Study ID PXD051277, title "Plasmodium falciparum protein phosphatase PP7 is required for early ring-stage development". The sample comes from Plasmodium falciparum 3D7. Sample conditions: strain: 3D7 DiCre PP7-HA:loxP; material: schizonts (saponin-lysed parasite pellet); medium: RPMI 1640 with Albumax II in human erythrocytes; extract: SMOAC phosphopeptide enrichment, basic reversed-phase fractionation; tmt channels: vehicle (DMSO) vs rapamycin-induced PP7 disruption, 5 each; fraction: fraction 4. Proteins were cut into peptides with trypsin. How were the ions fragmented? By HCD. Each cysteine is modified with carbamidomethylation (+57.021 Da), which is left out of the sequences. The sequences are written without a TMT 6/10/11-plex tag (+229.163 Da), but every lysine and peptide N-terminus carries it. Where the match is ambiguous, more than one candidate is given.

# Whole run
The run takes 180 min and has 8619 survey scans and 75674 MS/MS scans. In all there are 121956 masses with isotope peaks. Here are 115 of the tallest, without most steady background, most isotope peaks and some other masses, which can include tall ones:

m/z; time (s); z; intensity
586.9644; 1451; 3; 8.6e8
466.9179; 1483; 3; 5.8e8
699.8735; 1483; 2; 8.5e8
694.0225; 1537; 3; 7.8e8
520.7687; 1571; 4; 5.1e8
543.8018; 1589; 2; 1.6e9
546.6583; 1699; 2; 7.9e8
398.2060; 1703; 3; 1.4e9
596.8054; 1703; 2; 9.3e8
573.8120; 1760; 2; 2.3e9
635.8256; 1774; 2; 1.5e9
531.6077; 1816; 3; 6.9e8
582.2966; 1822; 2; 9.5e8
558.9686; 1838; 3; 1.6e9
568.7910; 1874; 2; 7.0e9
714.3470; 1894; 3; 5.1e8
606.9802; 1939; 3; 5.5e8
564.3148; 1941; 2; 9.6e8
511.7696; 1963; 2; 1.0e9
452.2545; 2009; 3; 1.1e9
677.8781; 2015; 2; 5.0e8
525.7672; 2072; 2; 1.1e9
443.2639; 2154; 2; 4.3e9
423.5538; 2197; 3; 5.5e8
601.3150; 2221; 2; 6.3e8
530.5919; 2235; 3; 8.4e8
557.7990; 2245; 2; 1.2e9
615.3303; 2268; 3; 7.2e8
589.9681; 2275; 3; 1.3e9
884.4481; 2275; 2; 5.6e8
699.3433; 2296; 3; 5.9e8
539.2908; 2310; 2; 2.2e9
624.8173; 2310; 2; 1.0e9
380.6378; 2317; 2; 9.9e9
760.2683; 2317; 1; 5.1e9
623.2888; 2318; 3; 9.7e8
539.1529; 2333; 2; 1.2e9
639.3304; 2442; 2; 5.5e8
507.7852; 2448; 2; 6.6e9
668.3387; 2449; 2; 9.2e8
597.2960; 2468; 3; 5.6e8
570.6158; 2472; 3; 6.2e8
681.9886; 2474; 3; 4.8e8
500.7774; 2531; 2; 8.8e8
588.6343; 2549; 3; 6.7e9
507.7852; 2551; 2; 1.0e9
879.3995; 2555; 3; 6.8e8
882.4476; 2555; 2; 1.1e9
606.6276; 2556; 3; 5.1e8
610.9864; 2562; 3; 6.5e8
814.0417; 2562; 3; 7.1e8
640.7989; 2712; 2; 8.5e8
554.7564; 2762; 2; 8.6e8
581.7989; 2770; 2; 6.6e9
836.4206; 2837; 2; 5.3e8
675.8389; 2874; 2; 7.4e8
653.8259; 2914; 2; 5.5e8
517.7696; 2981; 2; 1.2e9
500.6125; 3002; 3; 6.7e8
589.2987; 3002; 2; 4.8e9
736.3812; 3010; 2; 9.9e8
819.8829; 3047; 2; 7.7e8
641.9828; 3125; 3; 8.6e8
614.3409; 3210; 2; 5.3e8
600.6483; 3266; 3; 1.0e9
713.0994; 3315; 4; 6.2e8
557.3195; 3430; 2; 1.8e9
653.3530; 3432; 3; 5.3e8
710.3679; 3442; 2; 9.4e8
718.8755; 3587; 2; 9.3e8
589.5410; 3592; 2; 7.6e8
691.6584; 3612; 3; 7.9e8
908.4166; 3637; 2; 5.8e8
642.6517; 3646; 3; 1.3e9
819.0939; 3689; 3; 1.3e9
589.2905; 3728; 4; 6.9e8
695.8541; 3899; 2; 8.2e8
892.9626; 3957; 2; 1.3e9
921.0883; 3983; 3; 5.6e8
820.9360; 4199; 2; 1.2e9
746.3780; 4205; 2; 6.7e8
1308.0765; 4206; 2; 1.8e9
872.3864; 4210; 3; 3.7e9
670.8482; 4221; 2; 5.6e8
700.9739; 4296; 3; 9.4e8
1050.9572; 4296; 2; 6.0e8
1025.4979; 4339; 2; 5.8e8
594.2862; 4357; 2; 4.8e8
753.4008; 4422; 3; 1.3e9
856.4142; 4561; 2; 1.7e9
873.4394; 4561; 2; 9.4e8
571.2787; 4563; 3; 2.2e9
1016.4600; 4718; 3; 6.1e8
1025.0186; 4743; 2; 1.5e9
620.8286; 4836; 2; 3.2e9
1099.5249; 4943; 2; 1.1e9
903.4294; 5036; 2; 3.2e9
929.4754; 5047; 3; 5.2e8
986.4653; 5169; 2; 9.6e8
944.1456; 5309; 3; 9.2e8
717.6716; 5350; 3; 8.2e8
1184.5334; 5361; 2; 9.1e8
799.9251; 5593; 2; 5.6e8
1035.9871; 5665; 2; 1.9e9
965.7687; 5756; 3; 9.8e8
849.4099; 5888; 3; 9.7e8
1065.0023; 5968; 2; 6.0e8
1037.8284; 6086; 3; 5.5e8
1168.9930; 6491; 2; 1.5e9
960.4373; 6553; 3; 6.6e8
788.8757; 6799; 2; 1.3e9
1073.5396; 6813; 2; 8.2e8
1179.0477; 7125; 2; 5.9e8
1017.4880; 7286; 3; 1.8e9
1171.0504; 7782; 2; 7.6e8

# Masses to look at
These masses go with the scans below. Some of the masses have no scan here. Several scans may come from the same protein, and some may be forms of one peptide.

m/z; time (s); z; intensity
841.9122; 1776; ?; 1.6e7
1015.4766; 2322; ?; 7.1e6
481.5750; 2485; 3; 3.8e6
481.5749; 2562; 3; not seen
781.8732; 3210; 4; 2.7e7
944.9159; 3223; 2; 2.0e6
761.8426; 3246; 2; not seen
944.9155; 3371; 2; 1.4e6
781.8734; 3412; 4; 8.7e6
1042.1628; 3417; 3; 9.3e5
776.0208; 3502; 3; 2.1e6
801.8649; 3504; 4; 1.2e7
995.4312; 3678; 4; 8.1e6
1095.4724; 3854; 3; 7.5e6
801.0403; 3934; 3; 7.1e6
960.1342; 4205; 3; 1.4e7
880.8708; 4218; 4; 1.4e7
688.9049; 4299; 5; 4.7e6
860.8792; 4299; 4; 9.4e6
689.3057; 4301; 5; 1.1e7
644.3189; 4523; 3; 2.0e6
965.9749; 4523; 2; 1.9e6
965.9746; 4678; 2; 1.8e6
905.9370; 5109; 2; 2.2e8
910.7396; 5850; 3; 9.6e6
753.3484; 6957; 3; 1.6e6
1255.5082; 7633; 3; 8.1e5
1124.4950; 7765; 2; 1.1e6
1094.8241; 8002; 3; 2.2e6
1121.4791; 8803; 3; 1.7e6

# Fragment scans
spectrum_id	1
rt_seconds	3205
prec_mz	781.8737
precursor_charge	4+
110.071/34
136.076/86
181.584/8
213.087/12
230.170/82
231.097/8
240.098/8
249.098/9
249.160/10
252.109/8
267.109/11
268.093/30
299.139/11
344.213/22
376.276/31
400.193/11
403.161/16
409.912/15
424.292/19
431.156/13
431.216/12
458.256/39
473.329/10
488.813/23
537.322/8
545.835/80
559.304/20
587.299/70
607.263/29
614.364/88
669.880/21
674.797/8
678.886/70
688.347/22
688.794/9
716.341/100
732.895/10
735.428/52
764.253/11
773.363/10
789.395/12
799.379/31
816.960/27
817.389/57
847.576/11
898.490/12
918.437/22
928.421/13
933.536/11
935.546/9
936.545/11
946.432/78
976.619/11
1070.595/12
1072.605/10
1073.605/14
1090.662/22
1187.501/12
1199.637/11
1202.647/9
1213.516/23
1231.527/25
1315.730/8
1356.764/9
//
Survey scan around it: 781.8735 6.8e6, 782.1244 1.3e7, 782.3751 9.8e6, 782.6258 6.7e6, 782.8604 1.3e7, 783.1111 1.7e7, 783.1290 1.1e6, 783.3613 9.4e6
Ranking:
  NNEETETS[+79.9663]DYYIEHNENKK | 85%
  NNEETET[+79.9663]SDYYIEHNENKK | 10%
Too few site-determining ions to place the modification firmly.
Source protein: Uncharacterized protein (PF3D7_1021700, Q8IJI6)
Fragment matches, assuming the first: y1 = 376.276 | y3 = 847.576 | y3^2 = 424.292 | y4 = 976.619 | y4^2 = 488.813 | y5 = 1090.662 | y5^2 = 545.835 | y6^2 = 614.364 | y6^3 = 409.912 | y7 = 1356.764 | y7^2 = 678.886 | y8^2 = 735.428 | y9^2 = 816.960 | y10^2 = 898.490 | b1 = 344.213 | b2 = 458.256 | b3 = 587.299 | b4 = 716.341 | b5 = 817.389 | b6 = 946.432 | y5-NH3^2 = 537.322 | y7-H2O^2 = 669.880 | b5-H2O = 799.379 | b6-H2O = 928.421 | b9-H3PO4 = 1231.527 | a3 = 559.304 | a4 = 688.347 | a5 = 789.395 | a6 = 918.437 | internal-ET-H2O = 213.087 | internal-ET = 231.097 | internal-EH-H2O = 249.098 | internal-HN = 252.109 | internal-EH = 267.109 | imm. H = 110.071 | imm. Y = 136.076 | intact tag = 230.170

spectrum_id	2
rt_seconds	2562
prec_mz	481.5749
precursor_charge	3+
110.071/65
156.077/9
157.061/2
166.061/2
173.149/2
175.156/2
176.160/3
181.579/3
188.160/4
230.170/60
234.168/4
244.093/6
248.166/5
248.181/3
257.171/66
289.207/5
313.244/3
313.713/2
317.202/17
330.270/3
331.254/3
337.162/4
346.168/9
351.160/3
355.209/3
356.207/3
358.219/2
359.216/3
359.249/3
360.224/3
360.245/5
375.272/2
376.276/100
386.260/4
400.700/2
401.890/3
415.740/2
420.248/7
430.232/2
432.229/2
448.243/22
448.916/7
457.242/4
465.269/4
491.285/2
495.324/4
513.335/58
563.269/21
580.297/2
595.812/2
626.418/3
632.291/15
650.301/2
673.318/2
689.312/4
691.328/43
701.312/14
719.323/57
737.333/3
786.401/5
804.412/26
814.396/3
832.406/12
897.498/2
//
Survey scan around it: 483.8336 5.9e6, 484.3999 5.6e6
Ranking:
  SMDSS[+79.9663]IHK | 75%
  SMDS[+79.9663]SIHK | 25%
Too few site-determining ions to place the modification firmly.
Source protein: Uncharacterized protein (PF3D7_1021700, Q8IJI6)
Fragment matches, assuming the first: y1 = 376.276 | y2 = 513.335 | y2^2 = 257.171 | y3 = 626.418 | y3^2 = 313.713 | b1 = 317.202 | b2 = 448.243 | b3 = 563.269 | b4 = 650.301 | y1-NH3 = 359.249 | y2-H2O = 495.324 | y6-H3PO4 = 897.498 | b2-H2O = 430.232 | b4-H2O = 632.291 | b5-H3PO4 = 719.323 | b6-H3PO4 = 832.406 | a1 = 289.207 | a2 = 420.248 | precursor-H3PO4^3 = 448.916 | imm. H = 110.071 | intact tag = 230.170

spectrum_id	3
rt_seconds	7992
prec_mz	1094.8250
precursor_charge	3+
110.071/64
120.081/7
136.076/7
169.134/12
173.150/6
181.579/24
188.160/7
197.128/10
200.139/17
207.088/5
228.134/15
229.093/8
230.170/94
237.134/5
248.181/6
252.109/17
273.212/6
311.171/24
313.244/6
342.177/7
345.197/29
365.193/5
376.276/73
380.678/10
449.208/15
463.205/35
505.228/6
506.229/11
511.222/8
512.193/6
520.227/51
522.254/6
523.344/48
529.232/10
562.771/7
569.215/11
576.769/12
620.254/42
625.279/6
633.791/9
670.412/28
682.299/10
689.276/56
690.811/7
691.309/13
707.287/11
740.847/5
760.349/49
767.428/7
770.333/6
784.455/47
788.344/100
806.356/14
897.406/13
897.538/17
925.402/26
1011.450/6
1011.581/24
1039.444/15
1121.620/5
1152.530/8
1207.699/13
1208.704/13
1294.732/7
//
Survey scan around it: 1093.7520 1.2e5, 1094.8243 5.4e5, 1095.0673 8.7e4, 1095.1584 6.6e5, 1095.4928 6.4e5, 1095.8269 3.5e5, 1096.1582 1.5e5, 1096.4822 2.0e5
Ranking:
  DCDS[+79.9663]VHNINNVES[+79.9663]DSPVNINFFK | 55%
  DCDS[+79.9663]VHNINNVESDS[+79.9663]PVNINFFK | 45%
Too few site-determining ions to place the modification firmly.
Source protein: Uncharacterized protein (PF3D7_1021700, Q8IJI6)
Fragment matches, assuming the first: y1 = 376.276 | y2 = 523.344 | y3 = 670.412 | y4 = 784.455 | y5 = 897.538 | y6 = 1011.581 | y8 = 1207.699 | y9 = 1294.732 | b1 = 345.197 | b2 = 505.228 | b3 = 620.254 | b6^2 = 512.193 | b7^2 = 569.215 | y4-NH3 = 767.428 | b4-H3PO4 = 689.276 | b5-H3PO4 = 788.344 | b6-H3PO4 = 925.402 | b6-H3PO4^2 = 463.205 | b7-H3PO4 = 1039.444 | b7-H3PO4^2 = 520.227 | b8-H3PO4 = 1152.530 | b8-H3PO4^2 = 576.769 | b9-H3PO4^2 = 633.791 | b10-H3PO4^2 = 690.811 | internal-PV-CO = 169.134 | internal-PV = 197.128 | internal-NI-CO = 200.139 | internal-NI = 228.134 | internal-NN = 229.093 | internal-VH = 237.134 | internal-HN = 252.109 | internal-PVN = 311.171 | internal-NIN = 342.177 | internal-HNI = 365.193 | imm. H = 110.071 | imm. F = 120.081 | intact tag = 230.170 | y8 isotope = 1208.704

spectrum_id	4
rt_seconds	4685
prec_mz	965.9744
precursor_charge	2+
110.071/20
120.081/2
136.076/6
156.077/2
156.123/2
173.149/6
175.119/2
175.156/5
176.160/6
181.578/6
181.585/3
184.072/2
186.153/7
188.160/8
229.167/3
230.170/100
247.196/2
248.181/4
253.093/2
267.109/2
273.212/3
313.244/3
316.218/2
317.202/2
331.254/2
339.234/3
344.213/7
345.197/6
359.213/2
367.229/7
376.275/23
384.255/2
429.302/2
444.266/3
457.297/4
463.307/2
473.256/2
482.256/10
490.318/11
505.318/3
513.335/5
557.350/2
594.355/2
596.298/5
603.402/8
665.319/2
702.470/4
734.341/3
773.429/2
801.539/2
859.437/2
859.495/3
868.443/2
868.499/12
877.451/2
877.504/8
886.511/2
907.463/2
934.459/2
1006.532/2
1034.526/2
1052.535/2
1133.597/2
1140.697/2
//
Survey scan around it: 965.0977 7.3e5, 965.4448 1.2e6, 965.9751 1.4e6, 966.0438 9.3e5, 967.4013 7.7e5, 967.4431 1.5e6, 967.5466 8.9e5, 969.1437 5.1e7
Ranking:
  HDNS[+79.9663]S[+79.9663]SIVVLNK | 40%
  HDNS[+79.9663]SS[+79.9663]IVVLNK | 30%
  HDNSS[+79.9663]S[+79.9663]IVVLNK | 25%
Too few site-determining ions to place the modification firmly.
Source protein: Uncharacterized protein (PF3D7_1021700, Q8IJI6)
Fragment matches, assuming the first: y1 = 376.275 | y2 = 490.318 | y3 = 603.402 | y4 = 702.470 | y5 = 801.539 | b1 = 367.229 | b2 = 482.256 | b3 = 596.298 | b4-H3PO4 = 665.319 | a1 = 339.234 | imm. H = 110.071 | intact tag = 230.170

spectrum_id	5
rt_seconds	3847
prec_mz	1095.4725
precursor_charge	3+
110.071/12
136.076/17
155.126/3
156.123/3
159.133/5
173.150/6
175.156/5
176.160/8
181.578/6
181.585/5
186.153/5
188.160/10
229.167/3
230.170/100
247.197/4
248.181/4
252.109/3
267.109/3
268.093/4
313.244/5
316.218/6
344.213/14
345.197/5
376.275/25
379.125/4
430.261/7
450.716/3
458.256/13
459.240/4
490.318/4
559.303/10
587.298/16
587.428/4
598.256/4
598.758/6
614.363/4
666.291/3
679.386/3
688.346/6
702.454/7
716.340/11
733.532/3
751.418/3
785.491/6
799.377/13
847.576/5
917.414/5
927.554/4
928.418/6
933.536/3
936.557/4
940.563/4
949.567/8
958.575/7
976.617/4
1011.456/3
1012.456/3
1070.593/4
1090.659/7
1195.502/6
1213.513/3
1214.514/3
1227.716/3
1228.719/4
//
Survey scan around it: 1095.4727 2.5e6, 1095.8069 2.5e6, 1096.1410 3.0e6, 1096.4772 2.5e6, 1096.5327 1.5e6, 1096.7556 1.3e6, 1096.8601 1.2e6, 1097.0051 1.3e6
Ranking:
  NNEET[+79.9663]ETS[+79.9663]DY[+79.9663]YIEHNENKK | 25%
  NNEET[+79.9663]ET[+79.9663]S[+79.9663]DYYIEHNENKK | 20%
  NNEET[+79.9663]ETS[+79.9663]DYY[+79.9663]IEHNENKK | 15%
  NNEET[+79.9663]ET[+79.9663]SDY[+79.9663]YIEHNENKK | 15%
Too few site-determining ions to place the modification firmly.
Source protein: Uncharacterized protein (PF3D7_1021700, Q8IJI6), if the peptide is right
Fragment matches, assuming the first: y1 = 376.275 | y2 = 733.532 | y3 = 847.576 | y4 = 976.617 | y5 = 1090.659 | y6 = 1227.716 | y6^2 = 614.363 | b1 = 344.213 | b2 = 458.256 | b3 = 587.298 | b4 = 716.340 | b5-H3PO4 = 799.377 | b6-H3PO4 = 928.418 | a1 = 316.218 | a2 = 430.261 | a3 = 559.303 | a4 = 688.346 | imm. H = 110.071 | imm. Y = 136.076 | intact tag = 230.170 | y6 isotope = 1228.719

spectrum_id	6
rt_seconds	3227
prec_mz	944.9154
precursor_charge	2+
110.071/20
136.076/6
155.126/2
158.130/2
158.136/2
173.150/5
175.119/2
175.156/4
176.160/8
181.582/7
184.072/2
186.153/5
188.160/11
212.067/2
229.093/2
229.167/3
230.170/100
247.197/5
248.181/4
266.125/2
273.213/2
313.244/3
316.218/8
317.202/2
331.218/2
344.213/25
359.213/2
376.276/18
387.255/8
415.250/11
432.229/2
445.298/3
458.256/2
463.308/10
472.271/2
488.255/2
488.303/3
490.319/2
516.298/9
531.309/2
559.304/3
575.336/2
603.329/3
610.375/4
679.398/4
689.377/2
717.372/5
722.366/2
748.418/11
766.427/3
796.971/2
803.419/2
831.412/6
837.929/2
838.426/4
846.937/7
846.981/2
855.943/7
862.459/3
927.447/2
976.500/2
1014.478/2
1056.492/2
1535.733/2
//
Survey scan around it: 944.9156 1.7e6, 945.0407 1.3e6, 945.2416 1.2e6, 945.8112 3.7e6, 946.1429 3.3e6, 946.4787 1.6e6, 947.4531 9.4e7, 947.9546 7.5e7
Ranking:
  NATSNNNS[+79.9663]S[+79.9663]FSK | 98%
Source protein: Uncharacterized protein (PF3D7_1021700, Q8IJI6)
Fragment matches: y1 = 376.276 | y2 = 463.308 | y3 = 610.375 | b1 = 344.213 | b2 = 415.250 | b3 = 516.298 | b4 = 603.329 | b5 = 717.372 | b6 = 831.412 | y2-H2O = 445.298 | y4-H3PO4 = 679.398 | b7-H2O = 927.447 | b8-H3PO4 = 1014.478 | a1 = 316.218 | a2 = 387.255 | a3 = 488.303 | a4 = 575.336 | a5 = 689.377 | a6 = 803.419 | intact tag = 230.170

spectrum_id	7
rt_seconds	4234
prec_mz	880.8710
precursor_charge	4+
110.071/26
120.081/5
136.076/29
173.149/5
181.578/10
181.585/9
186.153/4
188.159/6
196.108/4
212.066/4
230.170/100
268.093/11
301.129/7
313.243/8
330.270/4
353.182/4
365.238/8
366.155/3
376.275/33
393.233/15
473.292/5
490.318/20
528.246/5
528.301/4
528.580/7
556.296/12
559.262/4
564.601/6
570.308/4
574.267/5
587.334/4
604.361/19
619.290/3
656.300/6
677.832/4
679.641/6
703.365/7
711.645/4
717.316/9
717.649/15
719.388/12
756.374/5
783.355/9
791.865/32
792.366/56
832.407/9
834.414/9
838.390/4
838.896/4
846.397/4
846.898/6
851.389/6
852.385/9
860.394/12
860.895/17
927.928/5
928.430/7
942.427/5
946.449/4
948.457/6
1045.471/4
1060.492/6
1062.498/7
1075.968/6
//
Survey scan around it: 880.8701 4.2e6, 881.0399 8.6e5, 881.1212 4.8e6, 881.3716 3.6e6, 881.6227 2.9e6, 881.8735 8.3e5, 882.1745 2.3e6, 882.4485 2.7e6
Ranking:
  YYFENNHRNDHYT[+79.9663]S[+79.9663]DLNNDDNNK | 40%
  YYFENNHRNDHY[+79.9663]TS[+79.9663]DLNNDDNNK | 35%
  YYFENNHRNDHY[+79.9663]T[+79.9663]SDLNNDDNNK | 20%
Too few site-determining ions to place the modification firmly.
Source protein: Uncharacterized protein (PF3D7_1021700, Q8IJI6)
Fragment matches, assuming the first: y1 = 376.275 | y2 = 490.318 | y3 = 604.361 | y4 = 719.388 | y5 = 834.414 | y6 = 948.457 | y7 = 1062.498 | b1 = 393.233 | b2 = 556.296 | b3 = 703.365 | b4 = 832.407 | b5 = 946.449 | b6 = 1060.492 | b10^2 = 791.865 | b10^3 = 528.246 | b11^2 = 860.394 | y2-NH3 = 473.292 | y3-NH3 = 587.334 | y7-NH3 = 1045.471 | b10-NH3^2 = 783.355 | b11-H2O^2 = 851.389 | a1 = 365.238 | a2 = 528.301 | internal-HY = 301.129 | internal-NNH = 366.155 | imm. H = 110.071 | imm. F = 120.081 | imm. Y = 136.076 | intact tag = 230.170 | b10^3 isotope = 528.580 | b10^2 isotope = 792.366 | b11^2 isotope = 860.895

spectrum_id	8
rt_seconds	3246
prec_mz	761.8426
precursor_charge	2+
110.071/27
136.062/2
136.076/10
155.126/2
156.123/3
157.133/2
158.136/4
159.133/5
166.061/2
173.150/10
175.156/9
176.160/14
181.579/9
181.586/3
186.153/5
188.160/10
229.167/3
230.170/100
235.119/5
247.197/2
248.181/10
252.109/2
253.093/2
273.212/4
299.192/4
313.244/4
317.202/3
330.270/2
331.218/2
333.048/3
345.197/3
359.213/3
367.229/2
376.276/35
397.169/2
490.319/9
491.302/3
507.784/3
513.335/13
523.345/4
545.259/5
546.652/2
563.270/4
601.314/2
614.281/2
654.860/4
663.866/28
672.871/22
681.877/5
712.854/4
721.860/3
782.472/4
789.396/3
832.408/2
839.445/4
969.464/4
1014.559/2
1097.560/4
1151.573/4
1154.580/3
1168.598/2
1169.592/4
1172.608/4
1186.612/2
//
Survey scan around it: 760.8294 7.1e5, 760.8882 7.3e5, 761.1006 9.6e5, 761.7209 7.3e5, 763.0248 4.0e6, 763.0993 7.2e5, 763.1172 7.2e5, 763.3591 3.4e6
Ranking:
  S[+79.9663]MDS[+79.9663]SIHK | 75%
  S[+79.9663]MDSS[+79.9663]IHK | 20%
Too few site-determining ions to place the modification firmly.
Source protein: Uncharacterized protein (PF3D7_1021700, Q8IJI6)
Fragment matches, assuming the first: y1 = 376.276 | y2 = 513.335 | b1 = 397.169 | y5-H3PO4 = 782.472 | b3-H3PO4 = 545.259 | precursor-H3PO4^2 = 712.854 | imm. H = 110.071 | intact tag = 230.170

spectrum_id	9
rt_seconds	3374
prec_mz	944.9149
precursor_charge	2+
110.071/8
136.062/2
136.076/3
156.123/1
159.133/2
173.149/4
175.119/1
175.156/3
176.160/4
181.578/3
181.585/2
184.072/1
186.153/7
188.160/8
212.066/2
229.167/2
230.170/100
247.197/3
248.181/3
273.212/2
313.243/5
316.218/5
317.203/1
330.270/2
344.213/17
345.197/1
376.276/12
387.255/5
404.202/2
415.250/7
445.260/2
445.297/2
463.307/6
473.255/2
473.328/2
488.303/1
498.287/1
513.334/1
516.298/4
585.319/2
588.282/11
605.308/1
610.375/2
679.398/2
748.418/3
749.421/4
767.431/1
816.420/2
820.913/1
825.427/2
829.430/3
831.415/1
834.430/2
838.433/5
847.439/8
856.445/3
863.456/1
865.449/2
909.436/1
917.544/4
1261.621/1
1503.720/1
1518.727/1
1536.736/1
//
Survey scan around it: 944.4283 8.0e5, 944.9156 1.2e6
The same precursor as scan 6, but 2 min later. The peaks in common include scan 6's b1, b2, b3, b6, y1, y2 and y3.
Ranking:
  NATSNNNS[+79.9663]S[+79.9663]FSK | 80%
  NATS[+79.9663]NNNSS[+79.9663]FSK | 10%
Too few site-determining ions to place the modification firmly.
Source protein: Uncharacterized protein (PF3D7_1021700, Q8IJI6)
Fragment matches, assuming the first: y1 = 376.276 | y2 = 463.307 | y3 = 610.375 | b1 = 344.213 | b2 = 415.250 | b3 = 516.298 | b6 = 831.415 | y2-H2O = 445.297 | y4-H3PO4 = 679.398 | b3-H2O = 498.287 | b4-H2O = 585.319 | a1 = 316.218 | a2 = 387.255 | a3 = 488.303 | intact tag = 230.170

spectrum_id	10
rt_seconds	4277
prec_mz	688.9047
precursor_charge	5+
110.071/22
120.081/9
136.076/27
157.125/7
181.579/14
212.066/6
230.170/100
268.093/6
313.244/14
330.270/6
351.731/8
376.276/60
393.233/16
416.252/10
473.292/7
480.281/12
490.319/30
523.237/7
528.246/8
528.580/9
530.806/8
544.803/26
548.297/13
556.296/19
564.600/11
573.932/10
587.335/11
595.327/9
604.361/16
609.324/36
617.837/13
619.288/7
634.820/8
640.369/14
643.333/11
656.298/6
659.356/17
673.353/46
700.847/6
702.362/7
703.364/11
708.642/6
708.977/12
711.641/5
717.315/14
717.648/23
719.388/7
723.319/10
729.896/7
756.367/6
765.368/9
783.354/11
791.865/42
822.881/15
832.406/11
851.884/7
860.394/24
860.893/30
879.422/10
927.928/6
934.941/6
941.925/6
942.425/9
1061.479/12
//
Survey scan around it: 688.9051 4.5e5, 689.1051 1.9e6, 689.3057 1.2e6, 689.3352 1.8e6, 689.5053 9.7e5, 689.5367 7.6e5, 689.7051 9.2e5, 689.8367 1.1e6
Ranking:
  YYFENNHRNDHYTS[+79.9663]DLNNDDNNK | 60%
  YYFENNHRNDHYT[+79.9663]SDLNNDDNNK | 35%
Too few site-determining ions to place the modification firmly.
Source protein: Uncharacterized protein (PF3D7_1021700, Q8IJI6)
Fragment matches, assuming the first: y1 = 376.276 | y2 = 490.319 | y3 = 604.361 | y4 = 719.388 | b1 = 393.233 | b2 = 556.296 | b3 = 703.364 | b4 = 832.406 | b10^2 = 791.865 | b10^3 = 528.246 | b11^2 = 860.394 | b11^3 = 573.932 | b12^2 = 941.925 | y2-NH3 = 473.292 | y3-NH3 = 587.335 | y4-NH3 = 702.362 | y7-NH3^2 = 523.237 | b10-NH3^2 = 783.354 | b11-NH3^2 = 851.884 | imm. H = 110.071 | imm. F = 120.081 | imm. Y = 136.076 | intact tag = 230.170 | b10^3 isotope = 528.580 | b11^2 isotope = 860.893 | b12^2 isotope = 942.425

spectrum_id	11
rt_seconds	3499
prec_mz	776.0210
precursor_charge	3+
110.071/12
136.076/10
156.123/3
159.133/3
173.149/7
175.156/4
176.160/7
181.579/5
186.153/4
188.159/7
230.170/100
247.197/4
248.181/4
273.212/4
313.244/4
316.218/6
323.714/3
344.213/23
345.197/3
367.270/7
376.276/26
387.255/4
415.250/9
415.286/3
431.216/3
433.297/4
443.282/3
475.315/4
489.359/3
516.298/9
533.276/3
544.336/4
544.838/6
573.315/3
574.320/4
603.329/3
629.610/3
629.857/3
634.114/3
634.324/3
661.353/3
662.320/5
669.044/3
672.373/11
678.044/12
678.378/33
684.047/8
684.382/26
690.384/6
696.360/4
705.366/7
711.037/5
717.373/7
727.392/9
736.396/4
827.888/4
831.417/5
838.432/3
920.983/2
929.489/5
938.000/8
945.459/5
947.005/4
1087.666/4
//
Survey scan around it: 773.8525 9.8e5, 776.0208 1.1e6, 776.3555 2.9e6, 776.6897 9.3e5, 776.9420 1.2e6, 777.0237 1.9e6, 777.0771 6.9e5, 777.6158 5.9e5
Relative to scan 6, the neutral mass is about 437.22 Da heavier. Shared peaks include scan 6's b1, b2, b3, b4, b5, b6 and y1.
Ranking:
  NATSNNNS[+79.9663]S[+79.9663]FS[+79.9663]KK | 98%
Source protein: Uncharacterized protein (PF3D7_1021700, Q8IJI6)
Fragment matches: y1 = 376.276 | y2^2 = 367.270 | b1 = 344.213 | b2 = 415.250 | b3 = 516.298 | b4 = 603.329 | b5 = 717.373 | b6 = 831.417 | b7 = 945.459 | y4-H3PO4^2 = 475.315 | a1 = 316.218 | a2 = 387.255 | intact tag = 230.170

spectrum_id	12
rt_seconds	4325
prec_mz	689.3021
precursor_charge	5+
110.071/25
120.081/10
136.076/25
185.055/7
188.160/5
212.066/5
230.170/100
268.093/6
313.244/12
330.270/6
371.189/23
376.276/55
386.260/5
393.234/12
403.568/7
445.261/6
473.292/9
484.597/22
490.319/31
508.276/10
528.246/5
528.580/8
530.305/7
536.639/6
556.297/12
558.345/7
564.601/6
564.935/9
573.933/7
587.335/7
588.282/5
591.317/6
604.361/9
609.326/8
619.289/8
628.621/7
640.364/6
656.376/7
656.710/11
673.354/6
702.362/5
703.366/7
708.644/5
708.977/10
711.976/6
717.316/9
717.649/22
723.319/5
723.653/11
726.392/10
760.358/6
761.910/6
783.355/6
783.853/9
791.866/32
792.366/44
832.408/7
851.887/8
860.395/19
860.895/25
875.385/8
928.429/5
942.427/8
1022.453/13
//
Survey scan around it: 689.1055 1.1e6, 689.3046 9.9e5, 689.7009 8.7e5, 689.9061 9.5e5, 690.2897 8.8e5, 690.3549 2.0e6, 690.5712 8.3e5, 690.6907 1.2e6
Ranking:
  YYFENNHRNDHYT[+79.9663]SDLN[+0.9840]NDDNNK via the M+1 peak | 25%
  YYFENNHRNDHYT[+79.9663]SDLNN[+0.9840]DDNNK via the M+1 peak | 20%
  YYFEN[+0.9840]NHRNDHYT[+79.9663]SDLNNDDNNK via the M+1 peak | 10%
  YYFENN[+0.9840]HRNDHYT[+79.9663]SDLNNDDNNK via the M+1 peak | 10%
Source protein: Uncharacterized protein (PF3D7_1021700, Q8IJI6), if the peptide is right
Fragment matches, assuming the first: y1 = 376.276 | y2 = 490.319 | y3 = 604.361 | b1 = 393.234 | b2 = 556.297 | b3 = 703.366 | b4 = 832.408 | b10^2 = 791.866 | b10^3 = 528.246 | b11^2 = 860.395 | b11^3 = 573.933 | y2-NH3 = 473.292 | y3-NH3 = 587.335 | y4-NH3 = 702.362 | b10-NH3^2 = 783.355 | b11-NH3^2 = 851.887 | imm. H = 110.071 | imm. F = 120.081 | imm. Y = 136.076 | intact tag = 230.170 | b10^3 isotope = 528.580 | b10-NH3^2 isotope = 783.853 | b10^2 isotope = 792.366 | b11^2 isotope = 860.895

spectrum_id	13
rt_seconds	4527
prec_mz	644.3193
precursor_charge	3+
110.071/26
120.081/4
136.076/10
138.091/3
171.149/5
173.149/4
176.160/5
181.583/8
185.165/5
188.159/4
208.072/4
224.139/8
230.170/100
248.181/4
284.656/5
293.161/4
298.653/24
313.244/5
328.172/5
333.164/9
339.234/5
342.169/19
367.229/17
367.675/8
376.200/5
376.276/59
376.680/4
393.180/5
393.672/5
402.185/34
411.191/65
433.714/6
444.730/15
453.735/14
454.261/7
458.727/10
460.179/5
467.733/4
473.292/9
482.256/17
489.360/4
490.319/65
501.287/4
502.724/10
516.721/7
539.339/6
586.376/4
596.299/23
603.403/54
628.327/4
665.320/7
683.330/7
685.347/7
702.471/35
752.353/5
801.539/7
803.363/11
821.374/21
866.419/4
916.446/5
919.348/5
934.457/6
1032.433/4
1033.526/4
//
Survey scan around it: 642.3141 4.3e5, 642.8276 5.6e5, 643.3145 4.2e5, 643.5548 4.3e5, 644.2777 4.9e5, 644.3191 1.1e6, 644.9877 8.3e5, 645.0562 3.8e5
Ranking:
  HDNSS[+79.9663]S[+79.9663]IVVLNK | 95%
Source protein: Uncharacterized protein (PF3D7_1021700, Q8IJI6)
Fragment matches: y1 = 376.276 | y2 = 490.319 | y3 = 603.403 | y4 = 702.471 | y5 = 801.539 | b1 = 367.229 | b2 = 482.256 | b3 = 596.299 | b3^2 = 298.653 | b4 = 683.330 | b4^2 = 342.169 | y2-NH3 = 473.292 | y3-NH3 = 586.376 | b4-H2O = 665.320 | b4-H2O^2 = 333.164 | b5-H3PO4 = 752.353 | b5-H3PO4^2 = 376.680 | b6-H3PO4 = 919.348 | b6-H3PO4^2 = 460.179 | b7-H3PO4 = 1032.433 | b7-H3PO4^2 = 516.721 | a1 = 339.234 | a2 = 454.261 | imm. H = 110.071 | intact tag = 230.170

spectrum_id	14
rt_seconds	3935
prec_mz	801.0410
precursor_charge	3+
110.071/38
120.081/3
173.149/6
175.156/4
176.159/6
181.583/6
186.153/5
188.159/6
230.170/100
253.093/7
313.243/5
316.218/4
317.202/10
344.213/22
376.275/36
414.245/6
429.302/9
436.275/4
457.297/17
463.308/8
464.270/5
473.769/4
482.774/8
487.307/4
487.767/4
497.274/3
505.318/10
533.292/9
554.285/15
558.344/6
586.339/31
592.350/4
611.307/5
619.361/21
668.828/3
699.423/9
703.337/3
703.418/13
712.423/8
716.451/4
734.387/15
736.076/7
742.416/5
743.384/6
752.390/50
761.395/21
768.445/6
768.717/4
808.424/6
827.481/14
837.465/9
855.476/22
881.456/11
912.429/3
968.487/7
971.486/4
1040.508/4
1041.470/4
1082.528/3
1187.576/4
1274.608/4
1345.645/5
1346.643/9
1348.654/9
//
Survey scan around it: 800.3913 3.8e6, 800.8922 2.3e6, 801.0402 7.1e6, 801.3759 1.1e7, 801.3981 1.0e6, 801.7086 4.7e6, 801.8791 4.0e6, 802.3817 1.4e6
Ranking:
  NIELS[+79.9663]SHDNNSFDNEK | 80%
  NIELSS[+79.9663]HDNNSFDNEK | 20%
Too few site-determining ions to place the modification firmly.
Source protein: Uncharacterized protein (PF3D7_1021700, Q8IJI6)
Fragment matches, assuming the first: y1 = 376.275 | y2 = 505.318 | y3 = 619.361 | y4 = 734.387 | y5 = 881.456 | y6 = 968.487 | y7 = 1082.528 | b1 = 344.213 | b2 = 457.297 | b3 = 586.339 | b4 = 699.423 | y2-H2O = 487.307 | b5-H3PO4 = 768.445 | b6-H3PO4 = 855.476 | b8-H3PO4^2 = 554.285 | b9-H3PO4^2 = 611.307 | a1 = 316.218 | a2 = 429.302 | a3 = 558.344 | internal-HD = 253.093 | imm. H = 110.071 | imm. F = 120.081 | intact tag = 230.170

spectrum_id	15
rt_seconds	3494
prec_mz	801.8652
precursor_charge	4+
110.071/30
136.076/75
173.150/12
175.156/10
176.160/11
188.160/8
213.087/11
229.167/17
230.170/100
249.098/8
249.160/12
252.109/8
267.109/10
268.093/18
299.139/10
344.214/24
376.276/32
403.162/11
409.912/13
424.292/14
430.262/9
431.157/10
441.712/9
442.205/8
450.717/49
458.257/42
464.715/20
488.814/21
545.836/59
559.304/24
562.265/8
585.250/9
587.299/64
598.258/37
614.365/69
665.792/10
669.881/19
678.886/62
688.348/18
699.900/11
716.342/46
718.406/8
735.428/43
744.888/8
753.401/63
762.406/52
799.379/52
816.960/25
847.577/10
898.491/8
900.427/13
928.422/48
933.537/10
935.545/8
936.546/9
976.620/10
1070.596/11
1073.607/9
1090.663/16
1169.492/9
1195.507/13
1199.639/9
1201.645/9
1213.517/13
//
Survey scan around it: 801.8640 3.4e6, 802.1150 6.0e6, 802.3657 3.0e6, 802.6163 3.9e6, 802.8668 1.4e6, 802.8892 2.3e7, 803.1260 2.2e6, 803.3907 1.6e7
Against scan 1, the neutral mass is about 79.97 Da heavier. Recurring here: that scan's y5, y5^2, y6^2, y6^3, y7^2, y8^2, y9^2 and y10^2.
Ranking:
  NNEET[+79.9663]ETS[+79.9663]DYYIEHNENKK | 70%
  NNEET[+79.9663]ET[+79.9663]SDYYIEHNENKK | 20%
Too few site-determining ions to place the modification firmly.
Source protein: Uncharacterized protein (PF3D7_1021700, Q8IJI6)
Fragment matches, assuming the first: y1 = 376.276 | y3 = 847.577 | y3^2 = 424.292 | y4 = 976.620 | y4^2 = 488.814 | y5 = 1090.663 | y5^2 = 545.836 | y6^2 = 614.365 | y6^3 = 409.912 | y7^2 = 678.886 | y8^2 = 735.428 | y9^2 = 816.960 | y10^2 = 898.491 | b1 = 344.214 | b2 = 458.257 | b3 = 587.299 | b4 = 716.342 | y7-H2O^2 = 669.881 | b5-H3PO4 = 799.379 | b6-H3PO4 = 928.422 | a2 = 430.262 | a3 = 559.304 | a4 = 688.348 | internal-EH-H2O = 249.098 | internal-HN = 252.109 | internal-EH = 267.109 | imm. H = 110.071 | imm. Y = 136.076 | intact tag = 230.170

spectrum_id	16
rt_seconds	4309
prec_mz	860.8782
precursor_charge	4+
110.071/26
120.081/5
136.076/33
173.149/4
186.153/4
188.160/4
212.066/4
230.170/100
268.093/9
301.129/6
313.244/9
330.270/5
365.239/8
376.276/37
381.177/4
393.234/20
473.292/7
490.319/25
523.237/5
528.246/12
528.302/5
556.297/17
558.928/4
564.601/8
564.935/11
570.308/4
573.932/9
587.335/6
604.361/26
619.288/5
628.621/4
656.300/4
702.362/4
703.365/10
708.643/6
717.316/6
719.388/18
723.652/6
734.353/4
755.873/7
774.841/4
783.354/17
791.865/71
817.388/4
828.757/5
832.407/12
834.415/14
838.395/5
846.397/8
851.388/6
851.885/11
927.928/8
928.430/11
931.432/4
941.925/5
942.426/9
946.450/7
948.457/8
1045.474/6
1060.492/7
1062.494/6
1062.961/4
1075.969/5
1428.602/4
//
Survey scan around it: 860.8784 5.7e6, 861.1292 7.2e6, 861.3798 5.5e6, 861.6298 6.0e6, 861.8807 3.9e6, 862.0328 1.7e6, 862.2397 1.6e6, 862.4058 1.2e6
Ranking:
  YYFENNHRNDHYTS[+79.9663]DLNNDDNNK | 60%
  YYFENNHRNDHYT[+79.9663]SDLNNDDNNK | 35%
Too few site-determining ions to place the modification firmly.
Source protein: Uncharacterized protein (PF3D7_1021700, Q8IJI6)
Fragment matches, assuming the first: y1 = 376.276 | y2 = 490.319 | y3 = 604.361 | y4 = 719.388 | y5 = 834.415 | y6 = 948.457 | y7 = 1062.494 | b1 = 393.234 | b2 = 556.297 | b3 = 703.365 | b4 = 832.407 | b5 = 946.450 | b6 = 1060.492 | b9^2 = 734.353 | b10^2 = 791.865 | b10^3 = 528.246 | b11^3 = 573.932 | b12^2 = 941.925 | y2-NH3 = 473.292 | y3-NH3 = 587.335 | y4-NH3 = 702.362 | y5-NH3 = 817.388 | y6-NH3 = 931.432 | y7-NH3 = 1045.474 | y7-NH3^2 = 523.237 | b10-NH3^2 = 783.354 | b11-H2O^2 = 851.388 | b11-NH3^2 = 851.885 | a1 = 365.239 | a2 = 528.302 | internal-HY = 301.129 | imm. H = 110.071 | imm. F = 120.081 | imm. Y = 136.076 | intact tag = 230.170 | b12^2 isotope = 942.426

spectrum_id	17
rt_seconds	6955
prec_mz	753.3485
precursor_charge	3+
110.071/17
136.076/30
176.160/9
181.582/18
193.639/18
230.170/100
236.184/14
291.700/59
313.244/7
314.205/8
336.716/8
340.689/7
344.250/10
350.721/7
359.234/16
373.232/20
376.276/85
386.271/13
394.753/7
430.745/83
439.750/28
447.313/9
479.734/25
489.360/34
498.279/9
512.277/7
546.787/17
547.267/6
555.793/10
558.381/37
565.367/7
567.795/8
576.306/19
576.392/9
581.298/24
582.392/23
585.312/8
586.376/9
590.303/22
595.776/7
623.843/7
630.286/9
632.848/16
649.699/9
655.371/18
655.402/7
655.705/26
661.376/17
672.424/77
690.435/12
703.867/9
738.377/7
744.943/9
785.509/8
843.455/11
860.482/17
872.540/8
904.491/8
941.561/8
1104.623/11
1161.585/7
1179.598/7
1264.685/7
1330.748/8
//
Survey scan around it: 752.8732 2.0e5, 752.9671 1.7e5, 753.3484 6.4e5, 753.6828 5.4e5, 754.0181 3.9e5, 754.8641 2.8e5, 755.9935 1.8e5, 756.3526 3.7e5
Ranking:
  RIT[+79.9663]YDYS[+79.9663]SINS[+79.9663]LK | 65%
  RIT[+79.9663]YDYS[+79.9663]S[+79.9663]INSLK | 30%
Too few site-determining ions to place the modification firmly.
Source protein: Uncharacterized protein (PF3D7_1021700, Q8IJI6)
Fragment matches, assuming the first: y1 = 376.276 | y2 = 489.360 | b1 = 386.271 | b1^2 = 193.639 | b3^2 = 340.689 | b5^2 = 479.734 | y3-H3PO4 = 558.381 | y4-H3PO4 = 672.424 | y4-H3PO4^2 = 336.716 | y5-H3PO4 = 785.509 | y6-H3PO4 = 872.540 | b3-H3PO4 = 582.392 | b3-H3PO4^2 = 291.700 | b4-H3PO4^2 = 373.232 | b5-H3PO4 = 860.482 | b5-H3PO4^2 = 430.745 | b6-H3PO4^2 = 512.277 | b7-H3PO4^2 = 595.776 | imm. Y = 136.076 | intact tag = 230.170

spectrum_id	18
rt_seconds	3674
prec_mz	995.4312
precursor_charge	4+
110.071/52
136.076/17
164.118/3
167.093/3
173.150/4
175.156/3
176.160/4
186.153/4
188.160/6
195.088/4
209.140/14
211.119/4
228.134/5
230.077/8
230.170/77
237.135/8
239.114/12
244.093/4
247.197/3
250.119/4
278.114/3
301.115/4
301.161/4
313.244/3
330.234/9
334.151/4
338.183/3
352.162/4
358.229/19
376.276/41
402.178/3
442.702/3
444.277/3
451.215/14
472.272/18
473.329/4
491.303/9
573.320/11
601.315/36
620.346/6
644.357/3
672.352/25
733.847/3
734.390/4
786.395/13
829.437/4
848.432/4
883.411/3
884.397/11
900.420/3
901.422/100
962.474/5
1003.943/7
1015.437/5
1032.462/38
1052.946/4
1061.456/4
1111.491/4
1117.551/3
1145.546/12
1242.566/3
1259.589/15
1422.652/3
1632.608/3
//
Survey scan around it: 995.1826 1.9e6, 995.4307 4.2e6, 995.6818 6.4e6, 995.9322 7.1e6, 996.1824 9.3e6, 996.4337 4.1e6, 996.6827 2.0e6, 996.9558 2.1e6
Ranking:
  QNEANDMLNYTHVDNS[+79.9663]NNETSCRNNNEDK | 85%
  QNEANDMLNYTHVDNSNNETS[+79.9663]CRNNNEDK | 5%
Too few site-determining ions to place the modification firmly.
Source protein: Uncharacterized protein (PF3D7_1021700, Q8IJI6)
Fragment matches, assuming the first: y1 = 376.276 | y2 = 491.303 | y3 = 620.346 | y4 = 734.390 | y5 = 848.432 | y6 = 962.474 | y10^2 = 733.847 | b1 = 358.229 | b2 = 472.272 | b3 = 601.315 | b4 = 672.352 | b5 = 786.395 | b6 = 901.422 | b7 = 1032.462 | b8 = 1145.546 | b9 = 1259.589 | b10 = 1422.652 | y15-H3PO4^2 = 1003.943 | y16-H3PO4^2 = 1061.456 | b6-H2O = 883.411 | b6-NH3 = 884.397 | b7-NH3 = 1015.437 | b9-NH3 = 1242.566 | a1 = 330.234 | a2 = 444.277 | a3 = 573.320 | a4 = 644.357 | a8 = 1117.551 | internal-HV-CO = 209.140 | internal-TH-CO = 211.119 | internal-LN = 228.134 | internal-ND = 230.077 | internal-HV = 237.135 | internal-TH = 239.114 | internal-NE = 244.093 | internal-NY-CO = 250.119 | internal-NY = 278.114 | internal-AND = 301.115 | internal-THV = 338.183 | internal-HVD = 352.162 | internal-YTH = 402.178 | imm. H = 110.071 | imm. Y = 136.076 | intact tag = 230.170

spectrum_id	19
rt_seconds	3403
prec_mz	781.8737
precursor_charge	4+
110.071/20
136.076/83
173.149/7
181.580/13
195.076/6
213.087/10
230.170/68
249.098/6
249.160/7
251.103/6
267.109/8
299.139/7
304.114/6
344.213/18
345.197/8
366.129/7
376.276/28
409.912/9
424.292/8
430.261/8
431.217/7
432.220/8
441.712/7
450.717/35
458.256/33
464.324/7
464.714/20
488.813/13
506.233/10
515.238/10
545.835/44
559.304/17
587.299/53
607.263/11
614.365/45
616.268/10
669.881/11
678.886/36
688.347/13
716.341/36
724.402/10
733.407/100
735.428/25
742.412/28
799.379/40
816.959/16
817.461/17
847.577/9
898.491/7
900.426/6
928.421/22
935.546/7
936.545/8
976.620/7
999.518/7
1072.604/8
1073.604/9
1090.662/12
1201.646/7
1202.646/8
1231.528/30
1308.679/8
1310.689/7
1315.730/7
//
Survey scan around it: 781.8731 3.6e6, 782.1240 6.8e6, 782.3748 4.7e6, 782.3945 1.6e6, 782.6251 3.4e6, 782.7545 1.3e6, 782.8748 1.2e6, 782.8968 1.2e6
The same precursor as scan 1, but 3 min later. A modification may sit on another residue here, which would move the fragments between the two sites. The peaks in common include that scan's y5, y5^2, y6^2, y6^3, y7^2, y8^2, y9^2 and y10^2.
Ranking:
  NNEET[+79.9663]ETSDYYIEHNENKK | 98%
Source protein: Uncharacterized protein (PF3D7_1021700, Q8IJI6)
Fragment matches: y1 = 376.276 | y3 = 847.577 | y3^2 = 424.292 | y4 = 976.620 | y4^2 = 488.813 | y5 = 1090.662 | y5^2 = 545.835 | y6^2 = 614.365 | y6^3 = 409.912 | y7^2 = 678.886 | y8^2 = 735.428 | y9^2 = 816.959 | y10^2 = 898.491 | y12^2 = 999.518 | b1 = 344.213 | b2 = 458.256 | b3 = 587.299 | b4 = 716.341 | y7-H2O^2 = 669.881 | b5-H3PO4 = 799.379 | b6-H3PO4 = 928.421 | b9-H3PO4 = 1231.528 | a2 = 430.261 | a3 = 559.304 | a4 = 688.347 | internal-EH-H2O = 249.098 | internal-EH = 267.109 | internal-TSD = 304.114 | internal-SDY = 366.129 | imm. H = 110.071 | imm. Y = 136.076 | intact tag = 230.170 | y9^2 isotope = 817.461

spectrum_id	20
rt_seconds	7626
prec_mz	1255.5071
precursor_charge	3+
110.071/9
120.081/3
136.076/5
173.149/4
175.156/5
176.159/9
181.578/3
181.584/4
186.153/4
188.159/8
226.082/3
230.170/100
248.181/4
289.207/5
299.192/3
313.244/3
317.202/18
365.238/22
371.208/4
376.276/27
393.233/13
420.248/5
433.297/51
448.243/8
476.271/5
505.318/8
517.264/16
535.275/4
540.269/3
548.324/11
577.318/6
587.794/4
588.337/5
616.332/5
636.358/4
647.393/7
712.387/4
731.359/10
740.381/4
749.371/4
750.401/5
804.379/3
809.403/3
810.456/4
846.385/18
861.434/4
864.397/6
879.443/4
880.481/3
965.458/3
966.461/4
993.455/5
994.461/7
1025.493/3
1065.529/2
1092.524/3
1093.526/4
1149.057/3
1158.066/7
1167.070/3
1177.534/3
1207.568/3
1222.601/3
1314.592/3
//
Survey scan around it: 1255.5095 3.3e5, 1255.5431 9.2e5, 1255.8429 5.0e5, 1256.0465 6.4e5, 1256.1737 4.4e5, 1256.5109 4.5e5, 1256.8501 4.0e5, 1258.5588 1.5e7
Ranking:
  YM[+15.9949]TYS[+79.9663]FS[+79.9663]LENLQNQNNHS[+79.9663]NDENMEK | 60%
  YM[+15.9949]TY[+79.9663]S[+79.9663]FSLENLQNQNNHS[+79.9663]NDENMEK | 5%
  YM[+15.9949]TY[+79.9663]SFS[+79.9663]LENLQNQNNHS[+79.9663]NDENMEK | 5%
  YM[+15.9949]T[+79.9663]Y[+79.9663]SFSLENLQNQNNHS[+79.9663]NDENMEK | 5%
Too few site-determining ions to place the modification firmly.
Source protein: Uncharacterized protein (PF3D7_1021700, Q8IJI6), if the peptide is right
Fragment matches, assuming the first: y1 = 376.276 | y2 = 505.318 | y3 = 636.358 | y4 = 750.401 | y5 = 879.443 | b1 = 393.233 | b2 = 540.269 | b4 = 804.379 | y5-H2O = 861.434 | y8-H3PO4 = 1177.534 | y9-H3PO4 = 1314.592 | b2-CH4SO = 476.271 | b3-CH4SO = 577.318 | b4-CH4SO = 740.381 | a1 = 365.238 | imm. H = 110.071 | imm. F = 120.081 | imm. Y = 136.076 | intact tag = 230.170

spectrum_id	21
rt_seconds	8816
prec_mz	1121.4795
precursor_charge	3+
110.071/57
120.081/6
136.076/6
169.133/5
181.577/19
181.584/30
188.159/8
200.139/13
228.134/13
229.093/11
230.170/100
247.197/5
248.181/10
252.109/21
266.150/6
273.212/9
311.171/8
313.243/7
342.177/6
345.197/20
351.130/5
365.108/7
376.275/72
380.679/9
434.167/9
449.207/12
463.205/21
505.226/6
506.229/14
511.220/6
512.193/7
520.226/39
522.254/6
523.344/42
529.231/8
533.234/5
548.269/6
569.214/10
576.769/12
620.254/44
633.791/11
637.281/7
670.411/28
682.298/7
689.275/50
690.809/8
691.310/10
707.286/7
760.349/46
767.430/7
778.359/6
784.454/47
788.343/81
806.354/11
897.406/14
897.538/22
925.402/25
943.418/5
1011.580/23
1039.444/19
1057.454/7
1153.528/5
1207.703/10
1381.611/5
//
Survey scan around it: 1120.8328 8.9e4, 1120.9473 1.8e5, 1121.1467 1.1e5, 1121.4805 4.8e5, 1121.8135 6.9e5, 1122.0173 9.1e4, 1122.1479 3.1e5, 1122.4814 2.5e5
Ranking:
  DCDS[+79.9663]VHNINNVES[+79.9663]DS[+79.9663]PVNINFFK | 80%
Source protein: Uncharacterized protein (PF3D7_1021700, Q8IJI6), if the peptide is right
Fragment matches: y1 = 376.275 | y2 = 523.344 | y3 = 670.411 | y4 = 784.454 | y5 = 897.538 | y6 = 1011.580 | y8 = 1207.703 | b1 = 345.197 | b2 = 505.226 | b3 = 620.254 | b6^2 = 512.193 | b7^2 = 569.214 | y4-NH3 = 767.430 | b4-H3PO4 = 689.275 | b5-H3PO4 = 788.343 | b6-H3PO4 = 925.402 | b6-H3PO4^2 = 463.205 | b7-H3PO4 = 1039.444 | b7-H3PO4^2 = 520.226 | b8-H3PO4^2 = 576.769 | b9-H3PO4^2 = 633.791 | b10-H3PO4^2 = 690.809 | internal-NI-CO = 200.139 | internal-NI = 228.134 | internal-NN = 229.093 | internal-HN = 252.109 | internal-PVN = 311.171 | internal-NIN = 342.177 | imm. H = 110.071 | imm. F = 120.081 | intact tag = 230.170 | b10-H3PO4^2 isotope = 691.310

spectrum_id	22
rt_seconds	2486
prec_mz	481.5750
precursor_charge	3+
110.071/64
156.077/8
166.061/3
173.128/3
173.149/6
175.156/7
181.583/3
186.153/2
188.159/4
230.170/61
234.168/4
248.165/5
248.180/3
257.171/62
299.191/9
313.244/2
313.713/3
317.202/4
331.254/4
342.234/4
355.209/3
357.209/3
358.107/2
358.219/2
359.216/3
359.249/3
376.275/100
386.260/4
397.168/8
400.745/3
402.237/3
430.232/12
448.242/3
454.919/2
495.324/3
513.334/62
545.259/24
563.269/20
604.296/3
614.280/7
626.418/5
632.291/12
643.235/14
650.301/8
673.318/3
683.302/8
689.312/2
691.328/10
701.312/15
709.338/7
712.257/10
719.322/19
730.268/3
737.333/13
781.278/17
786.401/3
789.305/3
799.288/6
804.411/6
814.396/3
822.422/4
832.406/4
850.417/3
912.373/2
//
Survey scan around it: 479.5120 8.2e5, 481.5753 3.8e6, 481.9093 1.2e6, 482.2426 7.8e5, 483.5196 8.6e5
Ranking:
  S[+79.9663]MDSSIHK | 99%
Source protein: Uncharacterized protein (PF3D7_1021700, Q8IJI6)
Fragment matches: y1 = 376.275 | y2 = 513.334 | y2^2 = 257.171 | y3 = 626.418 | y3^2 = 313.713 | y5^2 = 400.745 | b1 = 397.168 | b3 = 643.235 | b4 = 730.268 | y1-NH3 = 359.249 | y2-H2O = 495.324 | b2-H3PO4 = 430.232 | b3-H3PO4 = 545.259 | b4-H3PO4 = 632.291 | b4-H2O = 712.257 | b5-H3PO4 = 719.322 | b5-H2O = 799.288 | b6-H3PO4 = 832.406 | b6-H2O = 912.373 | imm. H = 110.071 | intact tag = 230.170

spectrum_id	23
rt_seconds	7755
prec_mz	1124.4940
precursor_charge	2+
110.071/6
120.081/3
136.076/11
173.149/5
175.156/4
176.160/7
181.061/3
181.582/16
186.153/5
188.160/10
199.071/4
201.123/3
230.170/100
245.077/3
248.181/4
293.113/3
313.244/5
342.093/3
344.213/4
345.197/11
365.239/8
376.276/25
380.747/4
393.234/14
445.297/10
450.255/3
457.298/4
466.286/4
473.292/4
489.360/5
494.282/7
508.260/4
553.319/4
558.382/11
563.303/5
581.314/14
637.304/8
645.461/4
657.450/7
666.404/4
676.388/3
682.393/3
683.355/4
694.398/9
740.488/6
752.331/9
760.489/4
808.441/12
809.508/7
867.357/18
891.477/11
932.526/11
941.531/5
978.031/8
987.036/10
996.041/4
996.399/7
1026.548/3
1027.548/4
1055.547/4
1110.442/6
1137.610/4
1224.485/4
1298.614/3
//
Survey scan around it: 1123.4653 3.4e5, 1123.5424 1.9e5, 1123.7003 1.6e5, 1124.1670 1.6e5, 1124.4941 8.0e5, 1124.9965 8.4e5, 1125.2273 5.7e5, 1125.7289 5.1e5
Ranking:
  YTSLNT[+79.9663]Y[+79.9663]CTVIS[+79.9663]K | 45%
  YTSLNT[+79.9663]YCT[+79.9663]VIS[+79.9663]K | 35%
  YTSLNTY[+79.9663]CT[+79.9663]VIS[+79.9663]K | 15%
Too few site-determining ions to place the modification firmly.
Source protein: Uncharacterized protein (PF3D7_1021700, Q8IJI6)
Fragment matches, assuming the first: y1 = 376.276 | b1 = 393.234 | b2 = 494.282 | b3 = 581.314 | b4 = 694.398 | b5 = 808.441 | y2-H3PO4 = 445.297 | y3-H3PO4 = 558.382 | y4-H3PO4 = 657.450 | b3-H2O = 563.303 | b4-H2O = 676.388 | b6-H3PO4 = 891.477 | a1 = 365.239 | a2 = 466.286 | a3 = 553.319 | a4 = 666.404 | imm. Y = 136.076 | intact tag = 230.170

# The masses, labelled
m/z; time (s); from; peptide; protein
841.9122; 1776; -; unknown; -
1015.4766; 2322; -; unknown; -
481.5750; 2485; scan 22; S[+79.9663]MDSSIHK; Uncharacterized protein (Q8IJI6)
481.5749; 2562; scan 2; SMDSS[+79.9663]IHK (site uncertain); Uncharacterized protein (Q8IJI6)
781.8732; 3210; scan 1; NNEETETS[+79.9663]DYYIEHNENKK (site uncertain); Uncharacterized protein (Q8IJI6)
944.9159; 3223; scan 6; NATSNNNS[+79.9663]S[+79.9663]FSK; Uncharacterized protein (Q8IJI6)
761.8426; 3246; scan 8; S[+79.9663]MDS[+79.9663]SIHK (site uncertain); Uncharacterized protein (Q8IJI6)
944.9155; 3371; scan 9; NATSNNNS[+79.9663]S[+79.9663]FSK (site uncertain); Uncharacterized protein (Q8IJI6)
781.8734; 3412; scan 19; NNEET[+79.9663]ETSDYYIEHNENKK; Uncharacterized protein (Q8IJI6)
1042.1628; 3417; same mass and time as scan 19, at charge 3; NNEET[+79.9663]ETSDYYIEHNENKK; Uncharacterized protein (Q8IJI6)
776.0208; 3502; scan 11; NATSNNNS[+79.9663]S[+79.9663]FS[+79.9663]KK; Uncharacterized protein (Q8IJI6)
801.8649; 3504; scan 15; NNEET[+79.9663]ETS[+79.9663]DYYIEHNENKK (site uncertain); Uncharacterized protein (Q8IJI6)
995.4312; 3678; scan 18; QNEANDMLNYTHVDNS[+79.9663]NNETSCRNNNEDK (site uncertain); Uncharacterized protein (Q8IJI6)
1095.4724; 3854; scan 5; NNEET[+79.9663]ETS[+79.9663]DY[+79.9663]YIEHNENKK (only a guess); Uncharacterized protein (Q8IJI6), if the peptide is right
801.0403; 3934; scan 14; NIELS[+79.9663]SHDNNSFDNEK (site uncertain); Uncharacterized protein (Q8IJI6)
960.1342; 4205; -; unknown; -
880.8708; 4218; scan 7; YYFENNHRNDHYT[+79.9663]S[+79.9663]DLNNDDNNK (site uncertain); Uncharacterized protein (Q8IJI6)
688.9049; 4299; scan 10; YYFENNHRNDHYTS[+79.9663]DLNNDDNNK (site uncertain); Uncharacterized protein (Q8IJI6)
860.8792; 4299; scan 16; YYFENNHRNDHYTS[+79.9663]DLNNDDNNK (site uncertain); Uncharacterized protein (Q8IJI6)
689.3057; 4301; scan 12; YYFENNHRNDHYT[+79.9663]SDLN[+0.9840]NDDNNK via the M+1 peak (only a guess); Uncharacterized protein (Q8IJI6), if the peptide is right
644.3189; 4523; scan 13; HDNSS[+79.9663]S[+79.9663]IVVLNK; Uncharacterized protein (Q8IJI6)
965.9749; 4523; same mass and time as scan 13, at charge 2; HDNSS[+79.9663]S[+79.9663]IVVLNK; Uncharacterized protein (Q8IJI6)
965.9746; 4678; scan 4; HDNS[+79.9663]S[+79.9663]SIVVLNK (site uncertain); Uncharacterized protein (Q8IJI6)
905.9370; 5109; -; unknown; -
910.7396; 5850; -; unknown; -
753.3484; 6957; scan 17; RIT[+79.9663]YDYS[+79.9663]SINS[+79.9663]LK (site uncertain); Uncharacterized protein (Q8IJI6)
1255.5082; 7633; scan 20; YM[+15.9949]TYS[+79.9663]FS[+79.9663]LENLQNQNNHS[+79.9663]NDENMEK (uncertain); Uncharacterized protein (Q8IJI6), if the peptide is right
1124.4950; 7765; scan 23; YTSLNT[+79.9663]Y[+79.9663]CTVIS[+79.9663]K (site uncertain); Uncharacterized protein (Q8IJI6)
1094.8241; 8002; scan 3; DCDS[+79.9663]VHNINNVES[+79.9663]DSPVNINFFK (site uncertain); Uncharacterized protein (Q8IJI6)
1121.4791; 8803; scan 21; DCDS[+79.9663]VHNINNVES[+79.9663]DS[+79.9663]PVNINFFK (uncertain); Uncharacterized protein (Q8IJI6), if the peptide is right

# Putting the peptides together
- Scans 1, 2, 3, 4, 6, 7, 8, 9, 10, 11, 13, 14, 15, 16, 17, 18, 19, 22 and 23: 11 peptides of Uncharacterized protein (PF3D7_1021700, Q8IJI6). These scans cover residues 2520-2532, 3037-3059, 3181-3209, 3216-3228, 3470-3481, 3492-3514, 4949-4956, 5041-5053 and 5112-5146 of its 6934 residues. Scans 5, 12, 20 and 21 may belong here too.